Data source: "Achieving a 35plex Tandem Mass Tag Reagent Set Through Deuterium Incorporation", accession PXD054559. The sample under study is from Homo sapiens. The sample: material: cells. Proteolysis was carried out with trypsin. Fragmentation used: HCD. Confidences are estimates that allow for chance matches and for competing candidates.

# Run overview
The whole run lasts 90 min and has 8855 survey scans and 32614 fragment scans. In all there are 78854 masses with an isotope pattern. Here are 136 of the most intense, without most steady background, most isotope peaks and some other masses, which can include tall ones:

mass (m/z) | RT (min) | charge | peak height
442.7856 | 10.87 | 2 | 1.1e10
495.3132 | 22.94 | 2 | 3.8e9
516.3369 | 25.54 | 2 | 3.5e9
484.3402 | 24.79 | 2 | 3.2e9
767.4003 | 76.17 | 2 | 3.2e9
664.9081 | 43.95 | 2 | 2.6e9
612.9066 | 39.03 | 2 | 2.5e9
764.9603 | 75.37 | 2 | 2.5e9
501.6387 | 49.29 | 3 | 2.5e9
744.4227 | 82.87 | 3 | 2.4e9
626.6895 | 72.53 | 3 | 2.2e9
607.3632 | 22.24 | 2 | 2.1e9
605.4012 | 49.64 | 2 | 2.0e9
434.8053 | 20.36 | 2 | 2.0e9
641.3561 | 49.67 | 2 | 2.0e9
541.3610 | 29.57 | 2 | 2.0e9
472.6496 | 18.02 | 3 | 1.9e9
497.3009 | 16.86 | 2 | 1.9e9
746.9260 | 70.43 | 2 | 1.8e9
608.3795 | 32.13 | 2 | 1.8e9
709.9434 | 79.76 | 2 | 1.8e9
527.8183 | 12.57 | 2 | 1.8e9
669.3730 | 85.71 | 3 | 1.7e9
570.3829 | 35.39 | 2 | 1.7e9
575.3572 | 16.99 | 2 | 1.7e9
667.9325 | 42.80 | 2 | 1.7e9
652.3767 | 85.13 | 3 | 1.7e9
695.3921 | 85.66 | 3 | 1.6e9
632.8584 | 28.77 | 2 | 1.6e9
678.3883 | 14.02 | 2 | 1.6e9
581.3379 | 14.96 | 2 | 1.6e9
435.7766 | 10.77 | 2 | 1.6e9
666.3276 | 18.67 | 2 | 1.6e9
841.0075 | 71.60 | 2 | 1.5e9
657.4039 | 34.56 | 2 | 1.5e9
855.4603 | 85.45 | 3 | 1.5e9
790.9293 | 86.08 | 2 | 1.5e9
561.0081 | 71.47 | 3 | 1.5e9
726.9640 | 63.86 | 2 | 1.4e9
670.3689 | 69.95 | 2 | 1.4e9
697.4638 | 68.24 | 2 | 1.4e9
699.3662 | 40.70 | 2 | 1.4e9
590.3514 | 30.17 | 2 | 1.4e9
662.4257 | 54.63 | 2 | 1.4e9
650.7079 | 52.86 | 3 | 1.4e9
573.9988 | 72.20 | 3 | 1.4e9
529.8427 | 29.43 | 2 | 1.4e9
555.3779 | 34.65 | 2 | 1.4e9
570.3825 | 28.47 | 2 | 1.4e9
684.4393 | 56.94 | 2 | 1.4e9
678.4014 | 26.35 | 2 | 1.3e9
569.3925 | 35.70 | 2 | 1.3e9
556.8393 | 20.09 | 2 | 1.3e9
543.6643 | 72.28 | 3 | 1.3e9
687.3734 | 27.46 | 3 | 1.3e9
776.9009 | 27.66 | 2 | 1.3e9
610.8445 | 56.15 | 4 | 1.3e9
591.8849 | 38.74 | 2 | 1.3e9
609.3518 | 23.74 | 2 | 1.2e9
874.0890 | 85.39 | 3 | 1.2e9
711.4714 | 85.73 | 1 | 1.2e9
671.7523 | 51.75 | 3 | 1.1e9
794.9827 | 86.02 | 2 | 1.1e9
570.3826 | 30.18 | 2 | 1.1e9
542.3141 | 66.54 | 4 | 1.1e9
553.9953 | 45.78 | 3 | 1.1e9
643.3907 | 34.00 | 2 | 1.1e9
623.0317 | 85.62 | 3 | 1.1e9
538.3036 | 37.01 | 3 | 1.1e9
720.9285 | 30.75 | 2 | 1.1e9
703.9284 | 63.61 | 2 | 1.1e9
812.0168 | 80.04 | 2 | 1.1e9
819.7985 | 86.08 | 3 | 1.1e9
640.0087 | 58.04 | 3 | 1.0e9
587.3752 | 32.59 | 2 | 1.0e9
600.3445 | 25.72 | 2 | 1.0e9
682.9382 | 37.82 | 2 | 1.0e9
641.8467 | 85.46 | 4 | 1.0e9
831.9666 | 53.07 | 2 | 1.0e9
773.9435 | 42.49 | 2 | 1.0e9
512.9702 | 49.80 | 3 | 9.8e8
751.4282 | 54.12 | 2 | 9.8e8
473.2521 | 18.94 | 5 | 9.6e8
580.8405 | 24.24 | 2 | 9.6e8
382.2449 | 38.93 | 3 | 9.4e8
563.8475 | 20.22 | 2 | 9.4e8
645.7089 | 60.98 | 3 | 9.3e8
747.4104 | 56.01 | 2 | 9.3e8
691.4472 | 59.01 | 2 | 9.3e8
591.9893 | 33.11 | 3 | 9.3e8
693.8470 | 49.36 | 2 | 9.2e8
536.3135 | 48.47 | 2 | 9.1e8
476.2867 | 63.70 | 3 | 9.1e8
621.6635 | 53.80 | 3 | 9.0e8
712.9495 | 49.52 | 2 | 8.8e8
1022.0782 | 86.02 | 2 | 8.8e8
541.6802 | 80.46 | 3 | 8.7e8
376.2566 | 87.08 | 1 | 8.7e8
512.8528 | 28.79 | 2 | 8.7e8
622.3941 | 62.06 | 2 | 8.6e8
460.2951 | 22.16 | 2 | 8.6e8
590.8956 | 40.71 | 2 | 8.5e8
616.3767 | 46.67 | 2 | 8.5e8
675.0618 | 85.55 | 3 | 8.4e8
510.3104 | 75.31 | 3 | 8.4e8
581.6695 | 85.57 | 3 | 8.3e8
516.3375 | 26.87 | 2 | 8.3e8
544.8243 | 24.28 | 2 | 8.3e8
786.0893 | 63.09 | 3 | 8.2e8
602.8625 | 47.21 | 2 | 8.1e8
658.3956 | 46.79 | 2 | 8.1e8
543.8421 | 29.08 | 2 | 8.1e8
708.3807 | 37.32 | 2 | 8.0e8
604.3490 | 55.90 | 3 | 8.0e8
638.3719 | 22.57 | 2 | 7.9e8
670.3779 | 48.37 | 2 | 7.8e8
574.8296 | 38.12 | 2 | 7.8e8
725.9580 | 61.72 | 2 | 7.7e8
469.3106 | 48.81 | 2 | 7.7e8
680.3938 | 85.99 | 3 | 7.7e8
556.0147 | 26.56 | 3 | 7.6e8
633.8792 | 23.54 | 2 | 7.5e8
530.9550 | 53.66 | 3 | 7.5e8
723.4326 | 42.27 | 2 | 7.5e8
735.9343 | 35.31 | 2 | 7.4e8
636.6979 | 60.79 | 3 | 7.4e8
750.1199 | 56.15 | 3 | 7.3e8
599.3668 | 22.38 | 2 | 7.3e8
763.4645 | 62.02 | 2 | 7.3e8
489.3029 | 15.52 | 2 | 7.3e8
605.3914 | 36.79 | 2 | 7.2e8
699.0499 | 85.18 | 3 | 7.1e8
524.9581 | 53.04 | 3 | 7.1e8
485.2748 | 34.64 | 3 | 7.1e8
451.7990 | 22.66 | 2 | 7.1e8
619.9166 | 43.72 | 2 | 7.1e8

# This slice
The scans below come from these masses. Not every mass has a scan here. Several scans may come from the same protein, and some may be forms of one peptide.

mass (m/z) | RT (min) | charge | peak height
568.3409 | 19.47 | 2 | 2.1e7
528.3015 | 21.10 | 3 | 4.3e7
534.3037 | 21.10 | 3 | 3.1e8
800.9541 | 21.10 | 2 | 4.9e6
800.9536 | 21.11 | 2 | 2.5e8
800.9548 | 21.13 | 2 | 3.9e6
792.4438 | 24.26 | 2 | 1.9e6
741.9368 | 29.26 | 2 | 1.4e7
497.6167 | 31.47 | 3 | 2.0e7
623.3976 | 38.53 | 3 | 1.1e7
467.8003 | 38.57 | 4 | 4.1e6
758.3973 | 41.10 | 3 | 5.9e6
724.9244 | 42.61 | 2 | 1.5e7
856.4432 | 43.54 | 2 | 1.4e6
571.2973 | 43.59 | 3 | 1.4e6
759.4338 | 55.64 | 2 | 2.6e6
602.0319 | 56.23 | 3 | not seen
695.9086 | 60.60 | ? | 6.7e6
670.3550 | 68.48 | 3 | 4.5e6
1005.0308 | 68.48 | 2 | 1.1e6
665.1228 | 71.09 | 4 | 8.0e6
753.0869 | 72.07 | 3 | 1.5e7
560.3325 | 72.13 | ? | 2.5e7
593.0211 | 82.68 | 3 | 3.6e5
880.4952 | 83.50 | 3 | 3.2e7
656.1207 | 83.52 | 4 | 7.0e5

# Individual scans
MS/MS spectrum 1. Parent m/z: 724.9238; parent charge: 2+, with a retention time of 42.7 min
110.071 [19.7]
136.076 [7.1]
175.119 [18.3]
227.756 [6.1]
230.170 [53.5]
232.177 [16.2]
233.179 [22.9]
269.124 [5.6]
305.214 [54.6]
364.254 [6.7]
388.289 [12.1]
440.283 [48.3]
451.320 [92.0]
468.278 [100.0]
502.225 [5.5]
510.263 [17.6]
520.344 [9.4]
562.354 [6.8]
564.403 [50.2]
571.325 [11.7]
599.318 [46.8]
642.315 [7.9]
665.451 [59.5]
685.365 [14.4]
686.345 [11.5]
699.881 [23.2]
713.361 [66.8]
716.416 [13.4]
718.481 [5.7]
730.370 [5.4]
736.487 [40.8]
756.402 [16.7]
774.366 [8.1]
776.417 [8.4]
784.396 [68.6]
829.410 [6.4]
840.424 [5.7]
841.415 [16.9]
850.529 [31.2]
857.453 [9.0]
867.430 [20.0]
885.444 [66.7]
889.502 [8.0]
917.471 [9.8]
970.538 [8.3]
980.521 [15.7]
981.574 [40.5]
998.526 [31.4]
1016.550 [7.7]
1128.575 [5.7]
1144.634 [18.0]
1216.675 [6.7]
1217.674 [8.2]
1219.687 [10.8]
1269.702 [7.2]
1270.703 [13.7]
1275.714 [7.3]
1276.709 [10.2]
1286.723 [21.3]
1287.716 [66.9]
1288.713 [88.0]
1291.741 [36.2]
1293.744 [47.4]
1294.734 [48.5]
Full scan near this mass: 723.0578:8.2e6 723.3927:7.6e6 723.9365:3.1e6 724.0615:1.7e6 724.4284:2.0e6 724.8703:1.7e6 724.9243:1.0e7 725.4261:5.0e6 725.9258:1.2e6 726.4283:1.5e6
Ion assignments: imm(Y) (136.076), intact tag (305.214), a1 (440.283), y1 (451.320), b1 (468.278), y2 (564.403), a2 (571.325), b2 (599.318), y3 (665.451), a3 (685.365), b3 (713.361), prec-NH3++ (716.416), y4-H2O (718.481), y4 (736.487), a4 (756.402), b4 (784.396), y5 (850.529), a5 (857.453), b5-H2O (867.430), b5 (885.444), a6 (970.538), b6-H2O (980.521), y6 (981.574), b6 (998.526)
Matches:
- [TMTpro]-YMNATLK[TMTpro]	99%

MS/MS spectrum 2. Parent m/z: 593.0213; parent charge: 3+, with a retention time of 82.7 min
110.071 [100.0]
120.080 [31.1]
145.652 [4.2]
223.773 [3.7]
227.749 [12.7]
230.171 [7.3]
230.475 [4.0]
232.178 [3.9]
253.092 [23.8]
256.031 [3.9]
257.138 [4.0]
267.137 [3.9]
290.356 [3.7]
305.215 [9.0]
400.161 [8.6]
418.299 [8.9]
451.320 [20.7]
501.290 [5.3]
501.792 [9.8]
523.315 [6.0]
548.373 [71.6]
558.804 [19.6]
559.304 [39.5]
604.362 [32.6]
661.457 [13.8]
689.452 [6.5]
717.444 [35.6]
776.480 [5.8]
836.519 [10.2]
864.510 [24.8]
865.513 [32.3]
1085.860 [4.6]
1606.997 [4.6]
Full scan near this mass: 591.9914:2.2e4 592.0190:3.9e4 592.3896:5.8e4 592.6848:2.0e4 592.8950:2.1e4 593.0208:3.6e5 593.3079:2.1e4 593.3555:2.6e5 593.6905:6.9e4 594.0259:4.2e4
Ion assignments: imm(H) (110.071), imm(F) (120.080), int(HD) (253.092), intact tag (305.215), int(FHD) (400.161), b1 (418.299), y1 (451.320), b6++ (501.290), y2 (548.373), b7++ (558.804), b3 (604.362), y3 (661.457), a4 (689.452), b4 (717.444), y4 (776.480), a5 (836.519), b5 (864.510)
Matches:
- [TMTpro]-LGELFHDLPK[TMTpro]	99%

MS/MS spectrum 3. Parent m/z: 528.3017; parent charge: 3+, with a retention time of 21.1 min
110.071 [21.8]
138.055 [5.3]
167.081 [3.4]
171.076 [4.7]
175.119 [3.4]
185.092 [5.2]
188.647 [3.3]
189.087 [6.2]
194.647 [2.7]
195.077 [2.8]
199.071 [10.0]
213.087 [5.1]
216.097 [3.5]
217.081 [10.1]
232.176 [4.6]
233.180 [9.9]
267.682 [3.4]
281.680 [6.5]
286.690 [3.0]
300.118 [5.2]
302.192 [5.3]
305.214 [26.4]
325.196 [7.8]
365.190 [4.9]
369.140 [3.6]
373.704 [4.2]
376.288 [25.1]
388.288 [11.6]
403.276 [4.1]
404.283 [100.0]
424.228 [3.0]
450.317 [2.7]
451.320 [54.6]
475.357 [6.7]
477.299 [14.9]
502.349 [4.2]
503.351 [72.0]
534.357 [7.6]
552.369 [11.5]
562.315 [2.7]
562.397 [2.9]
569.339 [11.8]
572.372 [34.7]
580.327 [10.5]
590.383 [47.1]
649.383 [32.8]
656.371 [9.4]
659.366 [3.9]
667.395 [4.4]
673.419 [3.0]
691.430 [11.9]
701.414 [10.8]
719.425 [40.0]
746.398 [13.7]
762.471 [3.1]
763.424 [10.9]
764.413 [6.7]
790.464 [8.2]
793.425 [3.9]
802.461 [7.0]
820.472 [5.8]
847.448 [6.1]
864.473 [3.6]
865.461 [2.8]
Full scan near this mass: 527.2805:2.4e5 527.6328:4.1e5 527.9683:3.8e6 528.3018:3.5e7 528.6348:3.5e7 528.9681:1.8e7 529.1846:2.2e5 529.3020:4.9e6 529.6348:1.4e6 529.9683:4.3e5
Ion assignments: none made
Matches: unassigned

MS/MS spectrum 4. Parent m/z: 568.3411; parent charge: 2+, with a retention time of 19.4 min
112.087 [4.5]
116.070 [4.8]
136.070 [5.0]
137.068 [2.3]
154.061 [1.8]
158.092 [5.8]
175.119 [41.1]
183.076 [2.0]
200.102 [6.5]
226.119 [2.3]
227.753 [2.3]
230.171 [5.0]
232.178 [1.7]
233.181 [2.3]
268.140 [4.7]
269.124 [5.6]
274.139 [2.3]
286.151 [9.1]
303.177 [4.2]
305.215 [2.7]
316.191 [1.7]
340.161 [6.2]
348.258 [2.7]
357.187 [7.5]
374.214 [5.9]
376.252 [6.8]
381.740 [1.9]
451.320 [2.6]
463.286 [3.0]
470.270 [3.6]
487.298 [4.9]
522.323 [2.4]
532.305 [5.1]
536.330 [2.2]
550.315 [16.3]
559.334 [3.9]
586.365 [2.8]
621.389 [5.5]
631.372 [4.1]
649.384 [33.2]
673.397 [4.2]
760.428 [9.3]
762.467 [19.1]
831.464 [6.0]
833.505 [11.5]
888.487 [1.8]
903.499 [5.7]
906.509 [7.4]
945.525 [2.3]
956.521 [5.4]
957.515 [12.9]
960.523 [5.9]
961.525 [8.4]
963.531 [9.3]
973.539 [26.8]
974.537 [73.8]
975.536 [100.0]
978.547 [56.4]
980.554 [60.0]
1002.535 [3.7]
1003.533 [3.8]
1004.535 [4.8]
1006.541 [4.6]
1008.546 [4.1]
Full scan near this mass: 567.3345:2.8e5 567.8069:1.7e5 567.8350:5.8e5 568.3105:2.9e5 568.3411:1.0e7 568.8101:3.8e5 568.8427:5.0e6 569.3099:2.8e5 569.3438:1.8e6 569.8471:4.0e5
Ion assignments: imm(R-NH3) (112.087), y1-NH3 (158.092), y1 (175.119), int(SSV) (274.139), y2-NH3 (286.151), y2 (303.177), intact tag (305.215), a1 (348.258), y3-NH3 (357.187), y3 (374.214), b1 (376.252), b2 (463.286), y4-NH3 (470.270), y4 (487.298), a3 (522.323), b3-H2O (532.305), b3 (550.315), prec-H2O++ (559.334), y5 (586.365), a4 (621.389), b4-H2O (631.372), b4 (649.384), y6 (673.397), y7 (760.428), b5 (762.467), b6 (833.505)
Matches:
- [TMTpro]-ASSVLAQR	99%

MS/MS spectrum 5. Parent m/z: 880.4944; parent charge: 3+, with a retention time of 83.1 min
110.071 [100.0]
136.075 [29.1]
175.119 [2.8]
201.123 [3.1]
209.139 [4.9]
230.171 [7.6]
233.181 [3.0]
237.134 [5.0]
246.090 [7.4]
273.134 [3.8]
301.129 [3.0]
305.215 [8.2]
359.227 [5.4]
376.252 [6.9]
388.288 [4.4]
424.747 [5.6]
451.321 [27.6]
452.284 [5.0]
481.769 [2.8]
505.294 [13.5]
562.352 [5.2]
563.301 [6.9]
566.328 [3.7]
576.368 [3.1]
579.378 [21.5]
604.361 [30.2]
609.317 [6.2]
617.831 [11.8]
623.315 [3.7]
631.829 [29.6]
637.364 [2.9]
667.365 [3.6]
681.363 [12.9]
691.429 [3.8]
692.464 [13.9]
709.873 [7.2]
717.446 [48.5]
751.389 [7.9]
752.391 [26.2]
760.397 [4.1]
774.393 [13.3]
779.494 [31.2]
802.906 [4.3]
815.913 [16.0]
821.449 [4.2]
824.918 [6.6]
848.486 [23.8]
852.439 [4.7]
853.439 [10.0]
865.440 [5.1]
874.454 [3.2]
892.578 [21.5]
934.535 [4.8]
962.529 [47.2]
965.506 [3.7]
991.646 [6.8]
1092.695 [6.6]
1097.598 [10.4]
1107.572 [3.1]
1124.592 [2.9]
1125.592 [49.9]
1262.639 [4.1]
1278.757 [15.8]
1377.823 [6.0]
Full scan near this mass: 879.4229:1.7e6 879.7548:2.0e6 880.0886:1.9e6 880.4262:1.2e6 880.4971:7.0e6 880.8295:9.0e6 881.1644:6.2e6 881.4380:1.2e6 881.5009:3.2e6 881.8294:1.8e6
Ion assignments: imm(H) (110.071), imm(Y) (136.075), int(TV) (201.123), int(HV-CO) (209.139), int(HV) (237.134), int(MN) (246.090), int(YH-CO) (273.134), int(YH) (301.129), intact tag (305.215), b1 (376.252), y1 (451.321), b2 (505.294), y2-NH3 (562.352), a3 (576.368), y2 (579.378), b3 (604.361), b8-NH3++ (623.315), b8++ (631.829), b9++ (681.363), y3 (692.464), b10++ (709.873), b4 (717.446), b11++ (774.393), y4 (779.494), b12-H2O++ (815.913), b12++ (824.918), b5 (848.486), b13-H2O++ (865.440), b13++ (874.454), y5 (892.578), a6 (934.535), b6 (962.529), b15-H2O++ (965.506), y6 (991.646), y7 (1092.695), a7 (1097.598), b7-H2O (1107.572), b7 (1125.592), y9 (1278.757), y10 (1377.823)
Matches:
- [TMTpro]-AEVIMNYHVGETVLSLQK[TMTpro]	99%

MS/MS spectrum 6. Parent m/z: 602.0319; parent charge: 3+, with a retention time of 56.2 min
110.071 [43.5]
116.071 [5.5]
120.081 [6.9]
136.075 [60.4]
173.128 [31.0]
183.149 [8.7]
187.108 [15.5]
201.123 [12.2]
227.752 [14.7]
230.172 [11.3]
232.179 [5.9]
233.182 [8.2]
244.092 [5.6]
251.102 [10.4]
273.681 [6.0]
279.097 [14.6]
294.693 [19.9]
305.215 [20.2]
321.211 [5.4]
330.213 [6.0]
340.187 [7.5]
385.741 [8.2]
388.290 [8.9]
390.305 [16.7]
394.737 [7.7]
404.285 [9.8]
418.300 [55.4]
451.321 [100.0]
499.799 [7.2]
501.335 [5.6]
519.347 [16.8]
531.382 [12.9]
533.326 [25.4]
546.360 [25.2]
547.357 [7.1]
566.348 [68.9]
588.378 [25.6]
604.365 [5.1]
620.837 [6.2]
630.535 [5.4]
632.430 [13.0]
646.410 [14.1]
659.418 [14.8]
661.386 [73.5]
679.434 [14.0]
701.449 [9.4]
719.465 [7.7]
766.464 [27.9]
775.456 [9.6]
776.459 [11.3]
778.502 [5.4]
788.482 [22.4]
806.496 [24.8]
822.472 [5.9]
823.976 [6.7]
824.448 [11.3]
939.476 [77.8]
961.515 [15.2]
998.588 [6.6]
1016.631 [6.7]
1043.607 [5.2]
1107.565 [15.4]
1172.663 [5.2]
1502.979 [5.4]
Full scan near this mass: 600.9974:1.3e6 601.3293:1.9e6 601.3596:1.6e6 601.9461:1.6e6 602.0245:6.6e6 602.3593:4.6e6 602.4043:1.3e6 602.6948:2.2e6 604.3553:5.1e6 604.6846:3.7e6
Ion assignments: imm(H) (110.071), y2++ (294.693), intact tag (305.215), y3++ (330.213), int(PLE) (340.187), a1 (390.305), y4++ (394.737), b1 (418.300), y1 (451.321), y6++ (499.799), b2-H2O (501.335), b2 (519.347), y2 (588.378), b3 (632.430), y3 (659.418), b4-H2O (701.449), b4 (719.465), a5 (778.502), b5-H2O (788.482), b5 (806.496), y6 (998.588), b7 (1016.631), y8 (1172.663)
Matches:
- [TMTpro]-LTISSPLEAHK[TMTpro]	99%

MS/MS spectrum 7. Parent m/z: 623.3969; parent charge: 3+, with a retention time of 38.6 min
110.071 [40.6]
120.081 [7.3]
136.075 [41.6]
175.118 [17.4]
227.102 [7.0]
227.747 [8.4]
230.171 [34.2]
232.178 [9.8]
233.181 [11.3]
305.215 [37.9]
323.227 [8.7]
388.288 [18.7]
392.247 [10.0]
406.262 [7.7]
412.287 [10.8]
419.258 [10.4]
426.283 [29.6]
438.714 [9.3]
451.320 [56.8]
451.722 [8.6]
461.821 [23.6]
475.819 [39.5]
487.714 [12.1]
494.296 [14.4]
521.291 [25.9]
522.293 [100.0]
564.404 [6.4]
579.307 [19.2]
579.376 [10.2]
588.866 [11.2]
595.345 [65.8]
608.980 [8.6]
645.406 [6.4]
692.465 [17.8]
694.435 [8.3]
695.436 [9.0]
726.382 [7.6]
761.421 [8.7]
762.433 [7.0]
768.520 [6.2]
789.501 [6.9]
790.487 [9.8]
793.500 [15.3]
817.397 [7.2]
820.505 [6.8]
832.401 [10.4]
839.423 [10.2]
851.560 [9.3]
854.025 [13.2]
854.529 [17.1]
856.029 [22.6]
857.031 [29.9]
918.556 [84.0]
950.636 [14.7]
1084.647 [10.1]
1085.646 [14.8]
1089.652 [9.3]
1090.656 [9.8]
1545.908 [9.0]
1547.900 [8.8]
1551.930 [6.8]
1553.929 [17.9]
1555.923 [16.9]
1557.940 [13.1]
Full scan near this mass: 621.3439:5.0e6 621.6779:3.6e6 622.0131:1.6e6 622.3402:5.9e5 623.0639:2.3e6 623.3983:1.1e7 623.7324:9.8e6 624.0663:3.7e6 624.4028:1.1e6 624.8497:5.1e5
Ion assignments: intact tag (305.215), b1 (419.258), b2++ (426.283), y1 (451.320), b3++ (475.819), y2 (579.376), b5++ (588.866), b6++ (645.406), y3 (692.465), b2 (851.560), y5 (918.556), b3 (950.636)
Matches:
- [TMTpro]-NK[TMTpro]VPELQK[TMTpro]	99%

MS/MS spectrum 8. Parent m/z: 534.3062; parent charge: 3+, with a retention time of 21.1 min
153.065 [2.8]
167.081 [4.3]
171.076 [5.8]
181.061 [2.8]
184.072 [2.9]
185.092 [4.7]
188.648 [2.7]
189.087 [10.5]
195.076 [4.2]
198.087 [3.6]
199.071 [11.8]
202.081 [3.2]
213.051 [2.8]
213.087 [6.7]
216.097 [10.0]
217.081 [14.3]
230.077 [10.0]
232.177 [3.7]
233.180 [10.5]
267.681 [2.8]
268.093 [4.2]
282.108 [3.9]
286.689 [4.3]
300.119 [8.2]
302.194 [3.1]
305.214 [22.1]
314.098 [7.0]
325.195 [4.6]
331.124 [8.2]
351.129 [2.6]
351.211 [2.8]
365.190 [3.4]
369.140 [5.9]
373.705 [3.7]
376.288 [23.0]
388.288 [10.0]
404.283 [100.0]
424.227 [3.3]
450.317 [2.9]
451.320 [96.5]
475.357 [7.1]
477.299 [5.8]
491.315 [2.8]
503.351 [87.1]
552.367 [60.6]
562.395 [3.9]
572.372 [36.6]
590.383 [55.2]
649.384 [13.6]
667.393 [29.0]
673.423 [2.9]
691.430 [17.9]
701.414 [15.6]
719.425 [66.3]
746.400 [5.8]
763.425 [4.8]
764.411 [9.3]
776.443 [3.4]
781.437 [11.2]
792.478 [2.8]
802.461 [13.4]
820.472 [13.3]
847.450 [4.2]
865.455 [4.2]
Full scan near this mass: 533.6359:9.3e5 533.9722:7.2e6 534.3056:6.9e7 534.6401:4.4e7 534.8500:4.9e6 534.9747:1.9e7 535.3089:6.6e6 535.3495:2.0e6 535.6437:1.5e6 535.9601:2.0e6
Ion assignments: int(SE-CO) (189.087), int(TN-H2O) (198.087), int(SE-H2O) (199.071), int(ND-CO) (202.081), int(TN) (216.097), int(SE) (217.081), int(ND) (230.077), y2-H2O++ (267.681), intact tag (305.214), y3-H2O++ (325.195), int(TND) (331.124), a1 (376.288), b1 (404.283), y1 (451.320), a2 (475.357), b2 (503.351), y2 (552.367), b3-H2O (572.372), b3 (590.383), y3-H2O (649.384), y3 (667.393), a4 (691.430), b4-H2O (701.414), b4 (719.425), y4-H2O (763.425), y4-NH3 (764.411), y4 (781.437), a5 (792.478), b5-H2O (802.461), b5 (820.472), y5-NH3 (865.455)
Matches:
- [TMTpro]-VVSETNDTK[TMTpro]	99%

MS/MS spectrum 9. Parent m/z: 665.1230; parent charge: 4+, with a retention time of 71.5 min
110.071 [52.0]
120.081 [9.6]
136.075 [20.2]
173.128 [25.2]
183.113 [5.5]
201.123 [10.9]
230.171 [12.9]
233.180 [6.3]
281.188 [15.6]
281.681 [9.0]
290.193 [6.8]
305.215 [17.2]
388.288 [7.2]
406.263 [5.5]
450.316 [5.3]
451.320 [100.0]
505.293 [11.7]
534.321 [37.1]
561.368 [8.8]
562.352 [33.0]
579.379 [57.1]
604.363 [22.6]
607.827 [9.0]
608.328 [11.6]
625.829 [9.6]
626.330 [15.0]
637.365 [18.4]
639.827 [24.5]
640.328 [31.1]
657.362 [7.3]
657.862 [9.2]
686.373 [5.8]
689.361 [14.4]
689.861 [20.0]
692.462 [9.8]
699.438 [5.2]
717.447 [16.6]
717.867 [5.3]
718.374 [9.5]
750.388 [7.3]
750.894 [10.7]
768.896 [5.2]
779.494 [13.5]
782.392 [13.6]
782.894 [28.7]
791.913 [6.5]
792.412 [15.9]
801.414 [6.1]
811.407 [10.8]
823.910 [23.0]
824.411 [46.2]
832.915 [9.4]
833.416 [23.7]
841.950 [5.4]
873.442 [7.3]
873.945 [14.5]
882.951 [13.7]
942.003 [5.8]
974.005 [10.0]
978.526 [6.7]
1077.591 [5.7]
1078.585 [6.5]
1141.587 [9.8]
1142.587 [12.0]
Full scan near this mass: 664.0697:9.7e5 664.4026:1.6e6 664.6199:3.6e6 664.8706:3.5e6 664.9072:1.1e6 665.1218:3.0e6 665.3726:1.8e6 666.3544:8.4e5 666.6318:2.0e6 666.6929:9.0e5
Ion assignments: imm(H) (110.071), imm(Y) (136.075), int(TV-CO) (173.128), int(TV-H2O) (183.113), int(TV) (201.123), y2-NH3++ (281.681), y2++ (290.193), intact tag (305.215), y1 (451.320), b2 (505.293), y2-H2O (561.368), y2-NH3 (562.352), y2 (579.379), b3 (604.363), b8++ (639.827), b8++ iso1 (640.328), b9++ (689.361), b9++ iso1 (689.861), y3 (692.462), b4-H2O (699.438), b4 (717.447), b10++ (717.867), b10++ iso1 (718.374), y4 (779.494), b11++ (782.392), b11++ iso1 (782.894), b12-H2O++ (823.910), b12-NH3++ (824.411), b12++ (832.915), b12++ iso1 (833.416), b13-H2O++ (873.442), b13-NH3++ (873.945), b15-NH3++ (974.005), b6 (978.526), b7-CH4SO (1077.591), b7-CH4SO iso1 (1078.585), b7 (1141.587), b7 iso1 (1142.587)
Matches:
- [TMTpro]-AEVIM[Oxidation]NYHVGETVLSLQK[TMTpro] via the M+2 peak	99%

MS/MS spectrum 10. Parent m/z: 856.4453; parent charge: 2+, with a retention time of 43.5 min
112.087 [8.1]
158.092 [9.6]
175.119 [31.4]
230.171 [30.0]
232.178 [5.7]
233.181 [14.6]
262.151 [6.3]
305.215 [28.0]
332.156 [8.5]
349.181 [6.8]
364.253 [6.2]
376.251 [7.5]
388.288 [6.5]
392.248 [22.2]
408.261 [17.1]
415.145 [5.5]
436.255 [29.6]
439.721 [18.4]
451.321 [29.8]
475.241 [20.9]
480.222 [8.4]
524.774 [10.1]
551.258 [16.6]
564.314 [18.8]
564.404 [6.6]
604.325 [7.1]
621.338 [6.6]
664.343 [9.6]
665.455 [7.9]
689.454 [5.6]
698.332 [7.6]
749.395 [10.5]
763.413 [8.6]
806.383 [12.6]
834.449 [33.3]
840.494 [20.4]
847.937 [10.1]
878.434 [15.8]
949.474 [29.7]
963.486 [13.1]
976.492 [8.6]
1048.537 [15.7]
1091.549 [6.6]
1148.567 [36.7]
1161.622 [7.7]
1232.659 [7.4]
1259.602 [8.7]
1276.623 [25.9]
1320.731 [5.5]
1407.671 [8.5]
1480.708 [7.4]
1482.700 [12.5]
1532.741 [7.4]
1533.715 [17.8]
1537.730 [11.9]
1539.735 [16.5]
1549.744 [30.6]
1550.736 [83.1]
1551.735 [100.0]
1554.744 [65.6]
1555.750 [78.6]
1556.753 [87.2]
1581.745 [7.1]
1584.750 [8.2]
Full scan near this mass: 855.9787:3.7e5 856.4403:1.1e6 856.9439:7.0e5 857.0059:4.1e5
Ion assignments: imm(R-NH3) (112.087), y1-NH3 (158.092), y1 (175.119), y2 (262.151), intact tag (305.215), y3-NH3 (332.156), y3 (349.181), a1 (408.261), b1 (436.255), y4 (480.222), y5 (551.258), b2 (564.314), b3 (621.338), y6 (664.343), b4 (749.395), y7 (763.413), y8 (834.449), prec-NH3++ (847.937), b5 (878.434), b6 (949.474), y9 (963.486), b7 (1048.537), y10 (1091.549), y11 (1148.567), b8 (1161.622), b9 (1232.659), y12-NH3 (1259.602), y12 (1276.623)
Matches:
- [TMTpro]-MQGQEAVLAMSSR	99%

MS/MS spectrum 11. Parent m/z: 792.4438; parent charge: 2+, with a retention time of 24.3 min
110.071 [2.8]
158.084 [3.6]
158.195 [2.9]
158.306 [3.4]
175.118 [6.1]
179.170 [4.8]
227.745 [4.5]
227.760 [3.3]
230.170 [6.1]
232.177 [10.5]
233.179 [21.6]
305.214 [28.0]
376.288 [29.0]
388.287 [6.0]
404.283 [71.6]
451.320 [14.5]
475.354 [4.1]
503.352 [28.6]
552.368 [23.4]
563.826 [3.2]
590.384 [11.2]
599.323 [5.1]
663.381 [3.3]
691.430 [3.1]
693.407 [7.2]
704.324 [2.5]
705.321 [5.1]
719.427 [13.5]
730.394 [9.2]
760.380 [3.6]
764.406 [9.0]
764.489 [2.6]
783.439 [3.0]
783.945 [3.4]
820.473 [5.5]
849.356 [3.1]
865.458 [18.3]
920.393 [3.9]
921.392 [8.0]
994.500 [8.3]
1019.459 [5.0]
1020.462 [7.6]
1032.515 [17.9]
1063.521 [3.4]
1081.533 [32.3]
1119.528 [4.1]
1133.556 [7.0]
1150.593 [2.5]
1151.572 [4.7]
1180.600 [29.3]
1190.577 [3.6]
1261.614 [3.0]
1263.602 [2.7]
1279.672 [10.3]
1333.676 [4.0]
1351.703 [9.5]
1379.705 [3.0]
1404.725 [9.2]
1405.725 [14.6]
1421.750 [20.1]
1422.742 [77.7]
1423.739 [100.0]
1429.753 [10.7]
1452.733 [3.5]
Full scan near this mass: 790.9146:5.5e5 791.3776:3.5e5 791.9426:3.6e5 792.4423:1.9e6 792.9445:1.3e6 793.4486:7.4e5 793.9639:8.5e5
Compared with scan 8, the neutral mass is about 17.02 Da lighter. Recurring here: that scan's b1, b2, b3, b4, b5, y1 and y2. Shifted by that mass: that scan's y4 to 764.406.
Ion assignments: intact tag (305.214), a1 (376.288), b1 (404.283), y1 (451.320), a2 (475.354), b2 (503.352), y2 (552.368), b3 (590.384), a4 (691.430), b4 (719.427), y4 (764.406), prec-H2O++ (783.439), prec-H2O++ iso1 (783.945), b5 (820.473), y5 (865.458), y6 (994.500), b7 (1032.515), y7-H2O (1063.521), y7 (1081.533), b8 (1133.556), y8 (1180.600)
Matches:
- [TMTpro]-VVSETN[Ammonia-loss]DTK[TMTpro]	75%
- anything else	25%

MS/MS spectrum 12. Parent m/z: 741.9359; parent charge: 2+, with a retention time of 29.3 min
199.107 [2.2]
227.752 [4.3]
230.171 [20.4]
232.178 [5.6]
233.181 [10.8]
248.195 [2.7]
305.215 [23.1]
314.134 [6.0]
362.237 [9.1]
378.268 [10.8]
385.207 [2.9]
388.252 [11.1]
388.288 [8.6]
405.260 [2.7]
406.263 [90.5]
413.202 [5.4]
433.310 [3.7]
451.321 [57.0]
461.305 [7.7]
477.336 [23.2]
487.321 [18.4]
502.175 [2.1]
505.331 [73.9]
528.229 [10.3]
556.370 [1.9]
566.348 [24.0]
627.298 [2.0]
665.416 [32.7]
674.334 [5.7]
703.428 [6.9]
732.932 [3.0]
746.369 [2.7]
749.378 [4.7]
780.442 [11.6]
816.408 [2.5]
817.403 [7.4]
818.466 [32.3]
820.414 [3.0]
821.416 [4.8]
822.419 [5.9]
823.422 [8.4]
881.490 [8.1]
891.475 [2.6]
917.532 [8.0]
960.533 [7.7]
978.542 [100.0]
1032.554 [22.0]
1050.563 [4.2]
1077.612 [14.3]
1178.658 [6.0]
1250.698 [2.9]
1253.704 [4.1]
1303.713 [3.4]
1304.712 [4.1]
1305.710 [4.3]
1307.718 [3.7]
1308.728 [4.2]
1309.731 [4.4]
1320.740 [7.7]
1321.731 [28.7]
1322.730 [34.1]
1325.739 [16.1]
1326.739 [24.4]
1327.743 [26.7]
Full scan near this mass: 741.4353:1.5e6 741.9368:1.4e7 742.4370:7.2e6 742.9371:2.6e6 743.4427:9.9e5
Ion assignments: int(PT) (199.107), intact tag (305.215), int(PTD) (314.134), a1 (378.268), b1 (406.263), int(VPTD) (413.202), y1-H2O (433.310), y1 (451.321), a2 (477.336), b2-H2O (487.321), b2 (505.331), int(PTDVD) (528.229), y2 (566.348), y3 (665.416), b4 (703.428), prec-H2O++ (732.932), y4 (780.442), b5 (818.466), y5 (881.490), b6 (917.532), y6-H2O (960.533), y6 (978.542), b7 (1032.554), y7 (1077.612)
Matches:
- [TMTpro]-TVPTDVDK[TMTpro]	99%

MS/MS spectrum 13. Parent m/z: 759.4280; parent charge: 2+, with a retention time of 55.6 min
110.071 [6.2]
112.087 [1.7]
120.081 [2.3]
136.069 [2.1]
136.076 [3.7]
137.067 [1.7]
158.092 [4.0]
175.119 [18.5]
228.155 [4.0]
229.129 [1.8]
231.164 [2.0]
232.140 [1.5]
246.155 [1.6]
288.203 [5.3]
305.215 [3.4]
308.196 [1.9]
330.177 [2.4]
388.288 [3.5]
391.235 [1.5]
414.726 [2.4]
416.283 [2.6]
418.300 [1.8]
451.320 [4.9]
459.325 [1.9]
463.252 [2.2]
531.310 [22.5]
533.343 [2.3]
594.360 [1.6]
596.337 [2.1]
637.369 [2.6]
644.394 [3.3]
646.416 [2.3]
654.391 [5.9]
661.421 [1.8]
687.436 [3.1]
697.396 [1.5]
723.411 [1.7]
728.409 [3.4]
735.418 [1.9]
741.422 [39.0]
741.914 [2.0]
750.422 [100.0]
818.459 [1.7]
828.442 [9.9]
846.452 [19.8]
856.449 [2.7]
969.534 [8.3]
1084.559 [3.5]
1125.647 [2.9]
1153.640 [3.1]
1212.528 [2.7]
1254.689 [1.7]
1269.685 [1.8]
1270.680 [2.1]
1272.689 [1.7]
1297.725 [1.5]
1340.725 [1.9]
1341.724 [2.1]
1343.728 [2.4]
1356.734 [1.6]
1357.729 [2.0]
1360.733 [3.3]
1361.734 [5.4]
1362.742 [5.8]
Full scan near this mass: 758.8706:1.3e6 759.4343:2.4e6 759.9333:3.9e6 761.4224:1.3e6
Ion assignments: imm(R-NH3) (112.087), y1-NH3 (158.092), y1 (175.119), y2 (288.203), intact tag (305.215), b1 (418.300), prec-H2O++ (750.422), b9 (1343.728)
Matches:
- [TMTpro]-LEEVNLNNIR	40%
- [TMTpro]-ENRNVGNLAAR	5%
- anything else	55%
Different peptides fit this precursor.

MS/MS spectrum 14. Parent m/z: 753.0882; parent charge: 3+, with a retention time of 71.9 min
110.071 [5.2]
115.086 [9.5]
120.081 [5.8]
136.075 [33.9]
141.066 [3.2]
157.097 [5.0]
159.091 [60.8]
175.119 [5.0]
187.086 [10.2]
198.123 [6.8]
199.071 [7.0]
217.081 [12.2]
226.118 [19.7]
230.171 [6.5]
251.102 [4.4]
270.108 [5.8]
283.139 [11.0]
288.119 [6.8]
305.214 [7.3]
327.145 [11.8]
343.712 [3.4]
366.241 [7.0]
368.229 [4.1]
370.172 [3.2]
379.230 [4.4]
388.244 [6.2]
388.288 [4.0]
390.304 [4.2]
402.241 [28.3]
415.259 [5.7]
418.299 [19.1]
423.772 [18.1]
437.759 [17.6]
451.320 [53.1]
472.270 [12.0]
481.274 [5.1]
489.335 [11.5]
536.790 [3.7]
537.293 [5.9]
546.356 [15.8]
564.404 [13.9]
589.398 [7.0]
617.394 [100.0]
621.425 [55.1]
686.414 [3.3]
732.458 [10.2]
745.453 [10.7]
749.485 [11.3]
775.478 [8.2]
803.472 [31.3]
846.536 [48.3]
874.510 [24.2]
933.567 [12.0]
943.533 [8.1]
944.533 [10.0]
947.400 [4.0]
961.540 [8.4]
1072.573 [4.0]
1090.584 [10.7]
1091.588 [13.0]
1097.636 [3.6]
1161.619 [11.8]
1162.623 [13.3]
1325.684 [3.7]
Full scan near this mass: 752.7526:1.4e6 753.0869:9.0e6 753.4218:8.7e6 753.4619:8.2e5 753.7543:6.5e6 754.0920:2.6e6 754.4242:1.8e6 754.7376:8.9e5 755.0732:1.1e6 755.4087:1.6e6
Ion assignments: imm(Y) (136.075), imm(W) (159.091), int(PQ-CO) (198.123), int(SE-H2O) (199.071), int(SE) (217.081), int(PQ) (226.118), int(YS) (251.102), int(ASE-H2O) (270.108), int(PQG) (283.139), int(ASE) (288.119), intact tag (305.214), int(SPQG) (370.172), a1 (390.304), y5-NH3++ (415.259), b1 (418.299), y5++ (423.772), y1 (451.320), b2 (489.335), b3 (546.356), y2 (564.404), a4 (589.398), b4 (617.394), y3 (621.425), y4-NH3 (732.458), y4 (749.485), a5 (775.478), b5 (803.472), y5 (846.536), b6 (874.510), y6 (933.567), b7-H2O (943.533), b7 (961.540), b8-H2O (1072.573), b8 (1090.584), b8 iso1 (1091.588), b9 (1161.619), b9 iso1 (1162.623)
Matches:
- [TMTpro]-LAGAWASEAYSPQGLK[TMTpro]	99%

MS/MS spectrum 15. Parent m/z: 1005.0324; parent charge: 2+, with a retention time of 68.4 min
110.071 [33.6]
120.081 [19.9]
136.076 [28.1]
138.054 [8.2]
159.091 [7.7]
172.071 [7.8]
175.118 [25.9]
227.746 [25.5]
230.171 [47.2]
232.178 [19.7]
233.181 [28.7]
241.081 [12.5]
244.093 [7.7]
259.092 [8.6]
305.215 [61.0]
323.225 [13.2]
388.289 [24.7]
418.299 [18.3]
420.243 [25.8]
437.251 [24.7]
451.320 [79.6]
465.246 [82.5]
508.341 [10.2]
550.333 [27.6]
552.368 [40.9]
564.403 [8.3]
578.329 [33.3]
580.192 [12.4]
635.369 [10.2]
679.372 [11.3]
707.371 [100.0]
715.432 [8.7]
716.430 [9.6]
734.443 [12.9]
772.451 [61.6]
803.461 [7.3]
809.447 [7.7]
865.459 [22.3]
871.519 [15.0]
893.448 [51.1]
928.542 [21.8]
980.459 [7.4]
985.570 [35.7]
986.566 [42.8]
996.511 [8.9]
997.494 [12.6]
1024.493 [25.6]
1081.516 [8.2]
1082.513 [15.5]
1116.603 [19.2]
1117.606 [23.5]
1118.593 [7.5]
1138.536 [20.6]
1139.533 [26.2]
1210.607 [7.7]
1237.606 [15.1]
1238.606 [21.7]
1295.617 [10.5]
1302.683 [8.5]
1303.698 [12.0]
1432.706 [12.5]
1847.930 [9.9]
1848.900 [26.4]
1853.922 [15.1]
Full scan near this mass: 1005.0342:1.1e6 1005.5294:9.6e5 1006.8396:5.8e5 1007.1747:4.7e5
Ion assignments: imm(Y) (136.076), imm(W) (159.091), intact tag (305.215), a1 (437.251), y1 (451.320), b1 (465.246), a2 (550.333), y2 (552.368), b2 (578.329), a3 (679.372), b3 (707.371), y3 (715.432), y4 (772.451), a4 (865.459), y5 (871.519), b4 (893.448), y6 (928.542), y7 (985.570), y7 iso1 (986.566), prec-NH3++ (996.511), b5 (1024.493), b6 (1081.516), y8 (1116.603), y8 iso1 (1117.606), b7 (1138.536), b7 iso1 (1139.533), b8 (1237.606), b8 iso1 (1238.606), y9 (1302.683), y9 iso1 (1303.698)
Matches:
- [TMTpro]-C[Carbamidomethyl]IEWMGGVGYTK[TMTpro]	99%

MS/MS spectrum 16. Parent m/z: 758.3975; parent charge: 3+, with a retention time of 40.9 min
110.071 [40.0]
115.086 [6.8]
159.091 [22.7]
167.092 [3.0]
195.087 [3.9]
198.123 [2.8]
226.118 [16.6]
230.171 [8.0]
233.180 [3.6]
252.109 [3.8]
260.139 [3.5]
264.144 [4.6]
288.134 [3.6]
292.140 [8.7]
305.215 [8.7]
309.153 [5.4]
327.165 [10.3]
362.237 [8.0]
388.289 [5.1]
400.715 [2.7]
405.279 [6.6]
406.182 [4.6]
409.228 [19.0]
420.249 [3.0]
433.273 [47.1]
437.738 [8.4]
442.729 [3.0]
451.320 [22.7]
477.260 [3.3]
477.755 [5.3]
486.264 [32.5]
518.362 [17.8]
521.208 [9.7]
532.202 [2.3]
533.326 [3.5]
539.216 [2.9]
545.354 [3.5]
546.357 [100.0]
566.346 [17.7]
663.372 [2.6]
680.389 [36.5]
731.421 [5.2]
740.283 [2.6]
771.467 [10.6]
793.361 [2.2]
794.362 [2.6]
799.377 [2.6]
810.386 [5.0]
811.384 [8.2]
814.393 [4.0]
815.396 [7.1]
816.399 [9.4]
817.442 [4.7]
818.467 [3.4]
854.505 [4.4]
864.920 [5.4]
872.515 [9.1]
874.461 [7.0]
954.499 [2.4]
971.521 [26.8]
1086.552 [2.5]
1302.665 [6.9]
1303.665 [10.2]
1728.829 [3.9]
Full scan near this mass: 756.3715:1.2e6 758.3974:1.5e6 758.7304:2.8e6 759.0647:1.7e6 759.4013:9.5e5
Ion assignments: imm(H) (110.071), imm(W) (159.091), int(GH-CO) (167.092), int(GH) (195.087), int(PQ-CO) (198.123), int(PQ) (226.118), int(HN) (252.109), int(TW-CO) (260.139), int(TW) (288.134), int(PGH) (292.140), intact tag (305.215), int(PQT-H2O) (309.153), int(PQT) (327.165), b1 (362.237), y4-NH3++ (400.715), a2 (405.279), int(PGHN) (406.182), y4++ (409.228), b2 (433.273), y5++ (437.738), y1 (451.320), y6-H2O++ (477.260), y6-NH3++ (477.755), y6++ (486.264), a3 (518.362), int(PGHND) (521.208), int(TWED) (532.202), b3 (546.357), y2 (566.346), y3 (680.389), b5 (771.467), y4 (817.442), b6-H2O (854.505), b6 (872.515), y5 (874.461), y6-NH3 (954.499), y6 (971.521), y7 (1086.552), b9 (1302.665), b9 iso1 (1303.665)
Matches:
- [TMTpro]-GAIPQTWEDPGHNDK[TMTpro]	99%

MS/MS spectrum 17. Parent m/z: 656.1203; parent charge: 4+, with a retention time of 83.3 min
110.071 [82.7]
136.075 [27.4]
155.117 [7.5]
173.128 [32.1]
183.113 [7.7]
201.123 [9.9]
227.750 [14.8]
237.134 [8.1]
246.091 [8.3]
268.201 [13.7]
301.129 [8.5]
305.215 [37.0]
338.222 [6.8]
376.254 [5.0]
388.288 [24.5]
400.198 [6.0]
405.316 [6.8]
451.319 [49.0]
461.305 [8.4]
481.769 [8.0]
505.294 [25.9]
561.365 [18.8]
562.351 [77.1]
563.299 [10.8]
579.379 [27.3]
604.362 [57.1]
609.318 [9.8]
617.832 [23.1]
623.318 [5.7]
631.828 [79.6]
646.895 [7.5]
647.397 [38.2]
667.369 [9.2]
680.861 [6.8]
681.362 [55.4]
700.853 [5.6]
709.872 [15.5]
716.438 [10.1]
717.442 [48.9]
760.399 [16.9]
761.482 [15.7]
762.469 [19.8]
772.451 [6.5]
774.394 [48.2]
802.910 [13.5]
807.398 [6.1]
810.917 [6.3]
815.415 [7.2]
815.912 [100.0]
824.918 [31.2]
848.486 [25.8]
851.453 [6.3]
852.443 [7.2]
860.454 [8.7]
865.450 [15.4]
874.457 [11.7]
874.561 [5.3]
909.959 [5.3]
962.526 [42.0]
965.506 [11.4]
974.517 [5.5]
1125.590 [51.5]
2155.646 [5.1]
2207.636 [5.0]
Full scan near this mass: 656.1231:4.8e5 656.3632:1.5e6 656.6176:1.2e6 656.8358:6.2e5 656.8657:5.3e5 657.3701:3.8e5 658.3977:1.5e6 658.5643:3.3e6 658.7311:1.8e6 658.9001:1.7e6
Compared with scan 5, this peptide measures about 18.01 Da lighter. Recurring here: scan 5's b8++, b9++, b10++, b11++, b12++, b13++, y1 and y2. Moved by the same mass: that scan's y4 to 761.482, y5 to 874.561.
Ion assignments: imm(H) (110.071), imm(Y) (136.075), int(LS[Dehydrated]-CO) (155.117), int(TV-CO) (173.128), int(LS[Dehydrated]) (183.113), int(TV) (201.123), int(HV) (237.134), int(MN) (246.091), int(YH) (301.129), intact tag (305.215), y3-NH3++ (338.222), b1 (376.254), int(YHV) (400.198), y1 (451.319), b2 (505.294), y2-H2O (561.365), y2-NH3 (562.351), y2 (579.379), b3 (604.362), b8-NH3++ (623.318), b8++ (631.828), b9++ (681.362), b10++ (709.872), b4 (717.442), y4 (761.482), b11++ (774.394), b12-H2O++ (815.912), b12++ (824.918), b5 (848.486), b13-H2O++ (865.450), b13++ (874.457), y5 (874.561), b6 (962.526), b15++ (965.506), b7 (1125.590)
Matches:
- [TMTpro]-AEVIMNYHVGETVLS[Dehydrated]LQK[TMTpro]	75%
- [TMTpro]-AEVIMNYHVGET[Dehydrated]VLSLQK[TMTpro]	15%
The site of the modification is ambiguous.

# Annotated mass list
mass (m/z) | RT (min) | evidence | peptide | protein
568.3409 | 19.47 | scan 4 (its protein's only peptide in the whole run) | [TMTpro]-ASSVLAQR | EI24 (rests on one peptide)
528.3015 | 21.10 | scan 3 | unknown | -
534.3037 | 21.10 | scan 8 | [TMTpro]-VVSETNDTK[TMTpro] | KRT18 (or a close relative)
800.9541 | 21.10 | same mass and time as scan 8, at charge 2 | [TMTpro]-VVSETNDTK[TMTpro] | KRT18 (or a close relative)
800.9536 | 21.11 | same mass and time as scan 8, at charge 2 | [TMTpro]-VVSETNDTK[TMTpro] | KRT18 (or a close relative)
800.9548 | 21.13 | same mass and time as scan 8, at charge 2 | [TMTpro]-VVSETNDTK[TMTpro] | KRT18 (or a close relative)
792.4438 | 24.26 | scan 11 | [TMTpro]-VVSETN[Ammonia-loss]DTK[TMTpro] (uncertain) | KRT18 (or a close relative), if the peptide is right
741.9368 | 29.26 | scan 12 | [TMTpro]-TVPTDVDK[TMTpro] | PPA1
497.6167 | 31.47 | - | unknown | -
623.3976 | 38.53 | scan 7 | [TMTpro]-NK[TMTpro]VPELQK[TMTpro] | COX7A2L
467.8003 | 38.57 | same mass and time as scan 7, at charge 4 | [TMTpro]-NK[TMTpro]VPELQK[TMTpro] | COX7A2L
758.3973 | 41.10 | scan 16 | [TMTpro]-GAIPQTWEDPGHNDK[TMTpro] | PPA1
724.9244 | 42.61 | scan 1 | [TMTpro]-YMNATLK[TMTpro] | BAIAP2L1
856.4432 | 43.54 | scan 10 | [TMTpro]-MQGQEAVLAMSSR | SF3B3
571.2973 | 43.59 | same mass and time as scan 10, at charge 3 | [TMTpro]-MQGQEAVLAMSSR | SF3B3
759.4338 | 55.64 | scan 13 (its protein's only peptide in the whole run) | [TMTpro]-LEEVNLNNIR (only a guess) | TMOD1, if the peptide is right (rests on one peptide)
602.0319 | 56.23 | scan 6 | [TMTpro]-LTISSPLEAHK[TMTpro] | SF3B3
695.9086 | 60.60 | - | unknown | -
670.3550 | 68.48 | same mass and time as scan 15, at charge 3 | [TMTpro]-C[Carbamidomethyl]IEWMGGVGYTK[TMTpro] | ACADSB
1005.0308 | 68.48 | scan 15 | [TMTpro]-C[Carbamidomethyl]IEWMGGVGYTK[TMTpro] | ACADSB
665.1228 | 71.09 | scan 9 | [TMTpro]-AEVIM[Oxidation]NYHVGETVLSLQK[TMTpro] via the M+2 peak | SF3B3
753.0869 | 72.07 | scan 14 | [TMTpro]-LAGAWASEAYSPQGLK[TMTpro] | COX7A2L
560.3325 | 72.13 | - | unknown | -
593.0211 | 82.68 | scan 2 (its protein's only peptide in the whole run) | [TMTpro]-LGELFHDLPK[TMTpro] | SLC26A6 (rests on one peptide)
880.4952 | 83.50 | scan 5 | [TMTpro]-AEVIMNYHVGETVLSLQK[TMTpro] | SF3B3
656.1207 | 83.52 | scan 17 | [TMTpro]-AEVIMNYHVGETVLS[Dehydrated]LQK[TMTpro] (site uncertain) | SF3B3

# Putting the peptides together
- Scans 5, 6, 9, 10 and 17: 3 peptides of Splicing factor 3B subunit 3 (SF3B3, Q15393). These scans cover residues 152-162, 706-718 and 1089-1106 of its 1217 residues.
- Scans 7 and 14: 2 peptides of Cytochrome c oxidase subunit 7A2-like, mitochondrial (COX7A2L, O14548). These scans cover residues 12-27 and 58-65 of its 114 residues.
- Scans 12 and 16: 2 peptides of Inorganic pyrophosphatase (PPA1, Q15181). These scans cover residues 95-109 and 275-282 of its 289 residues.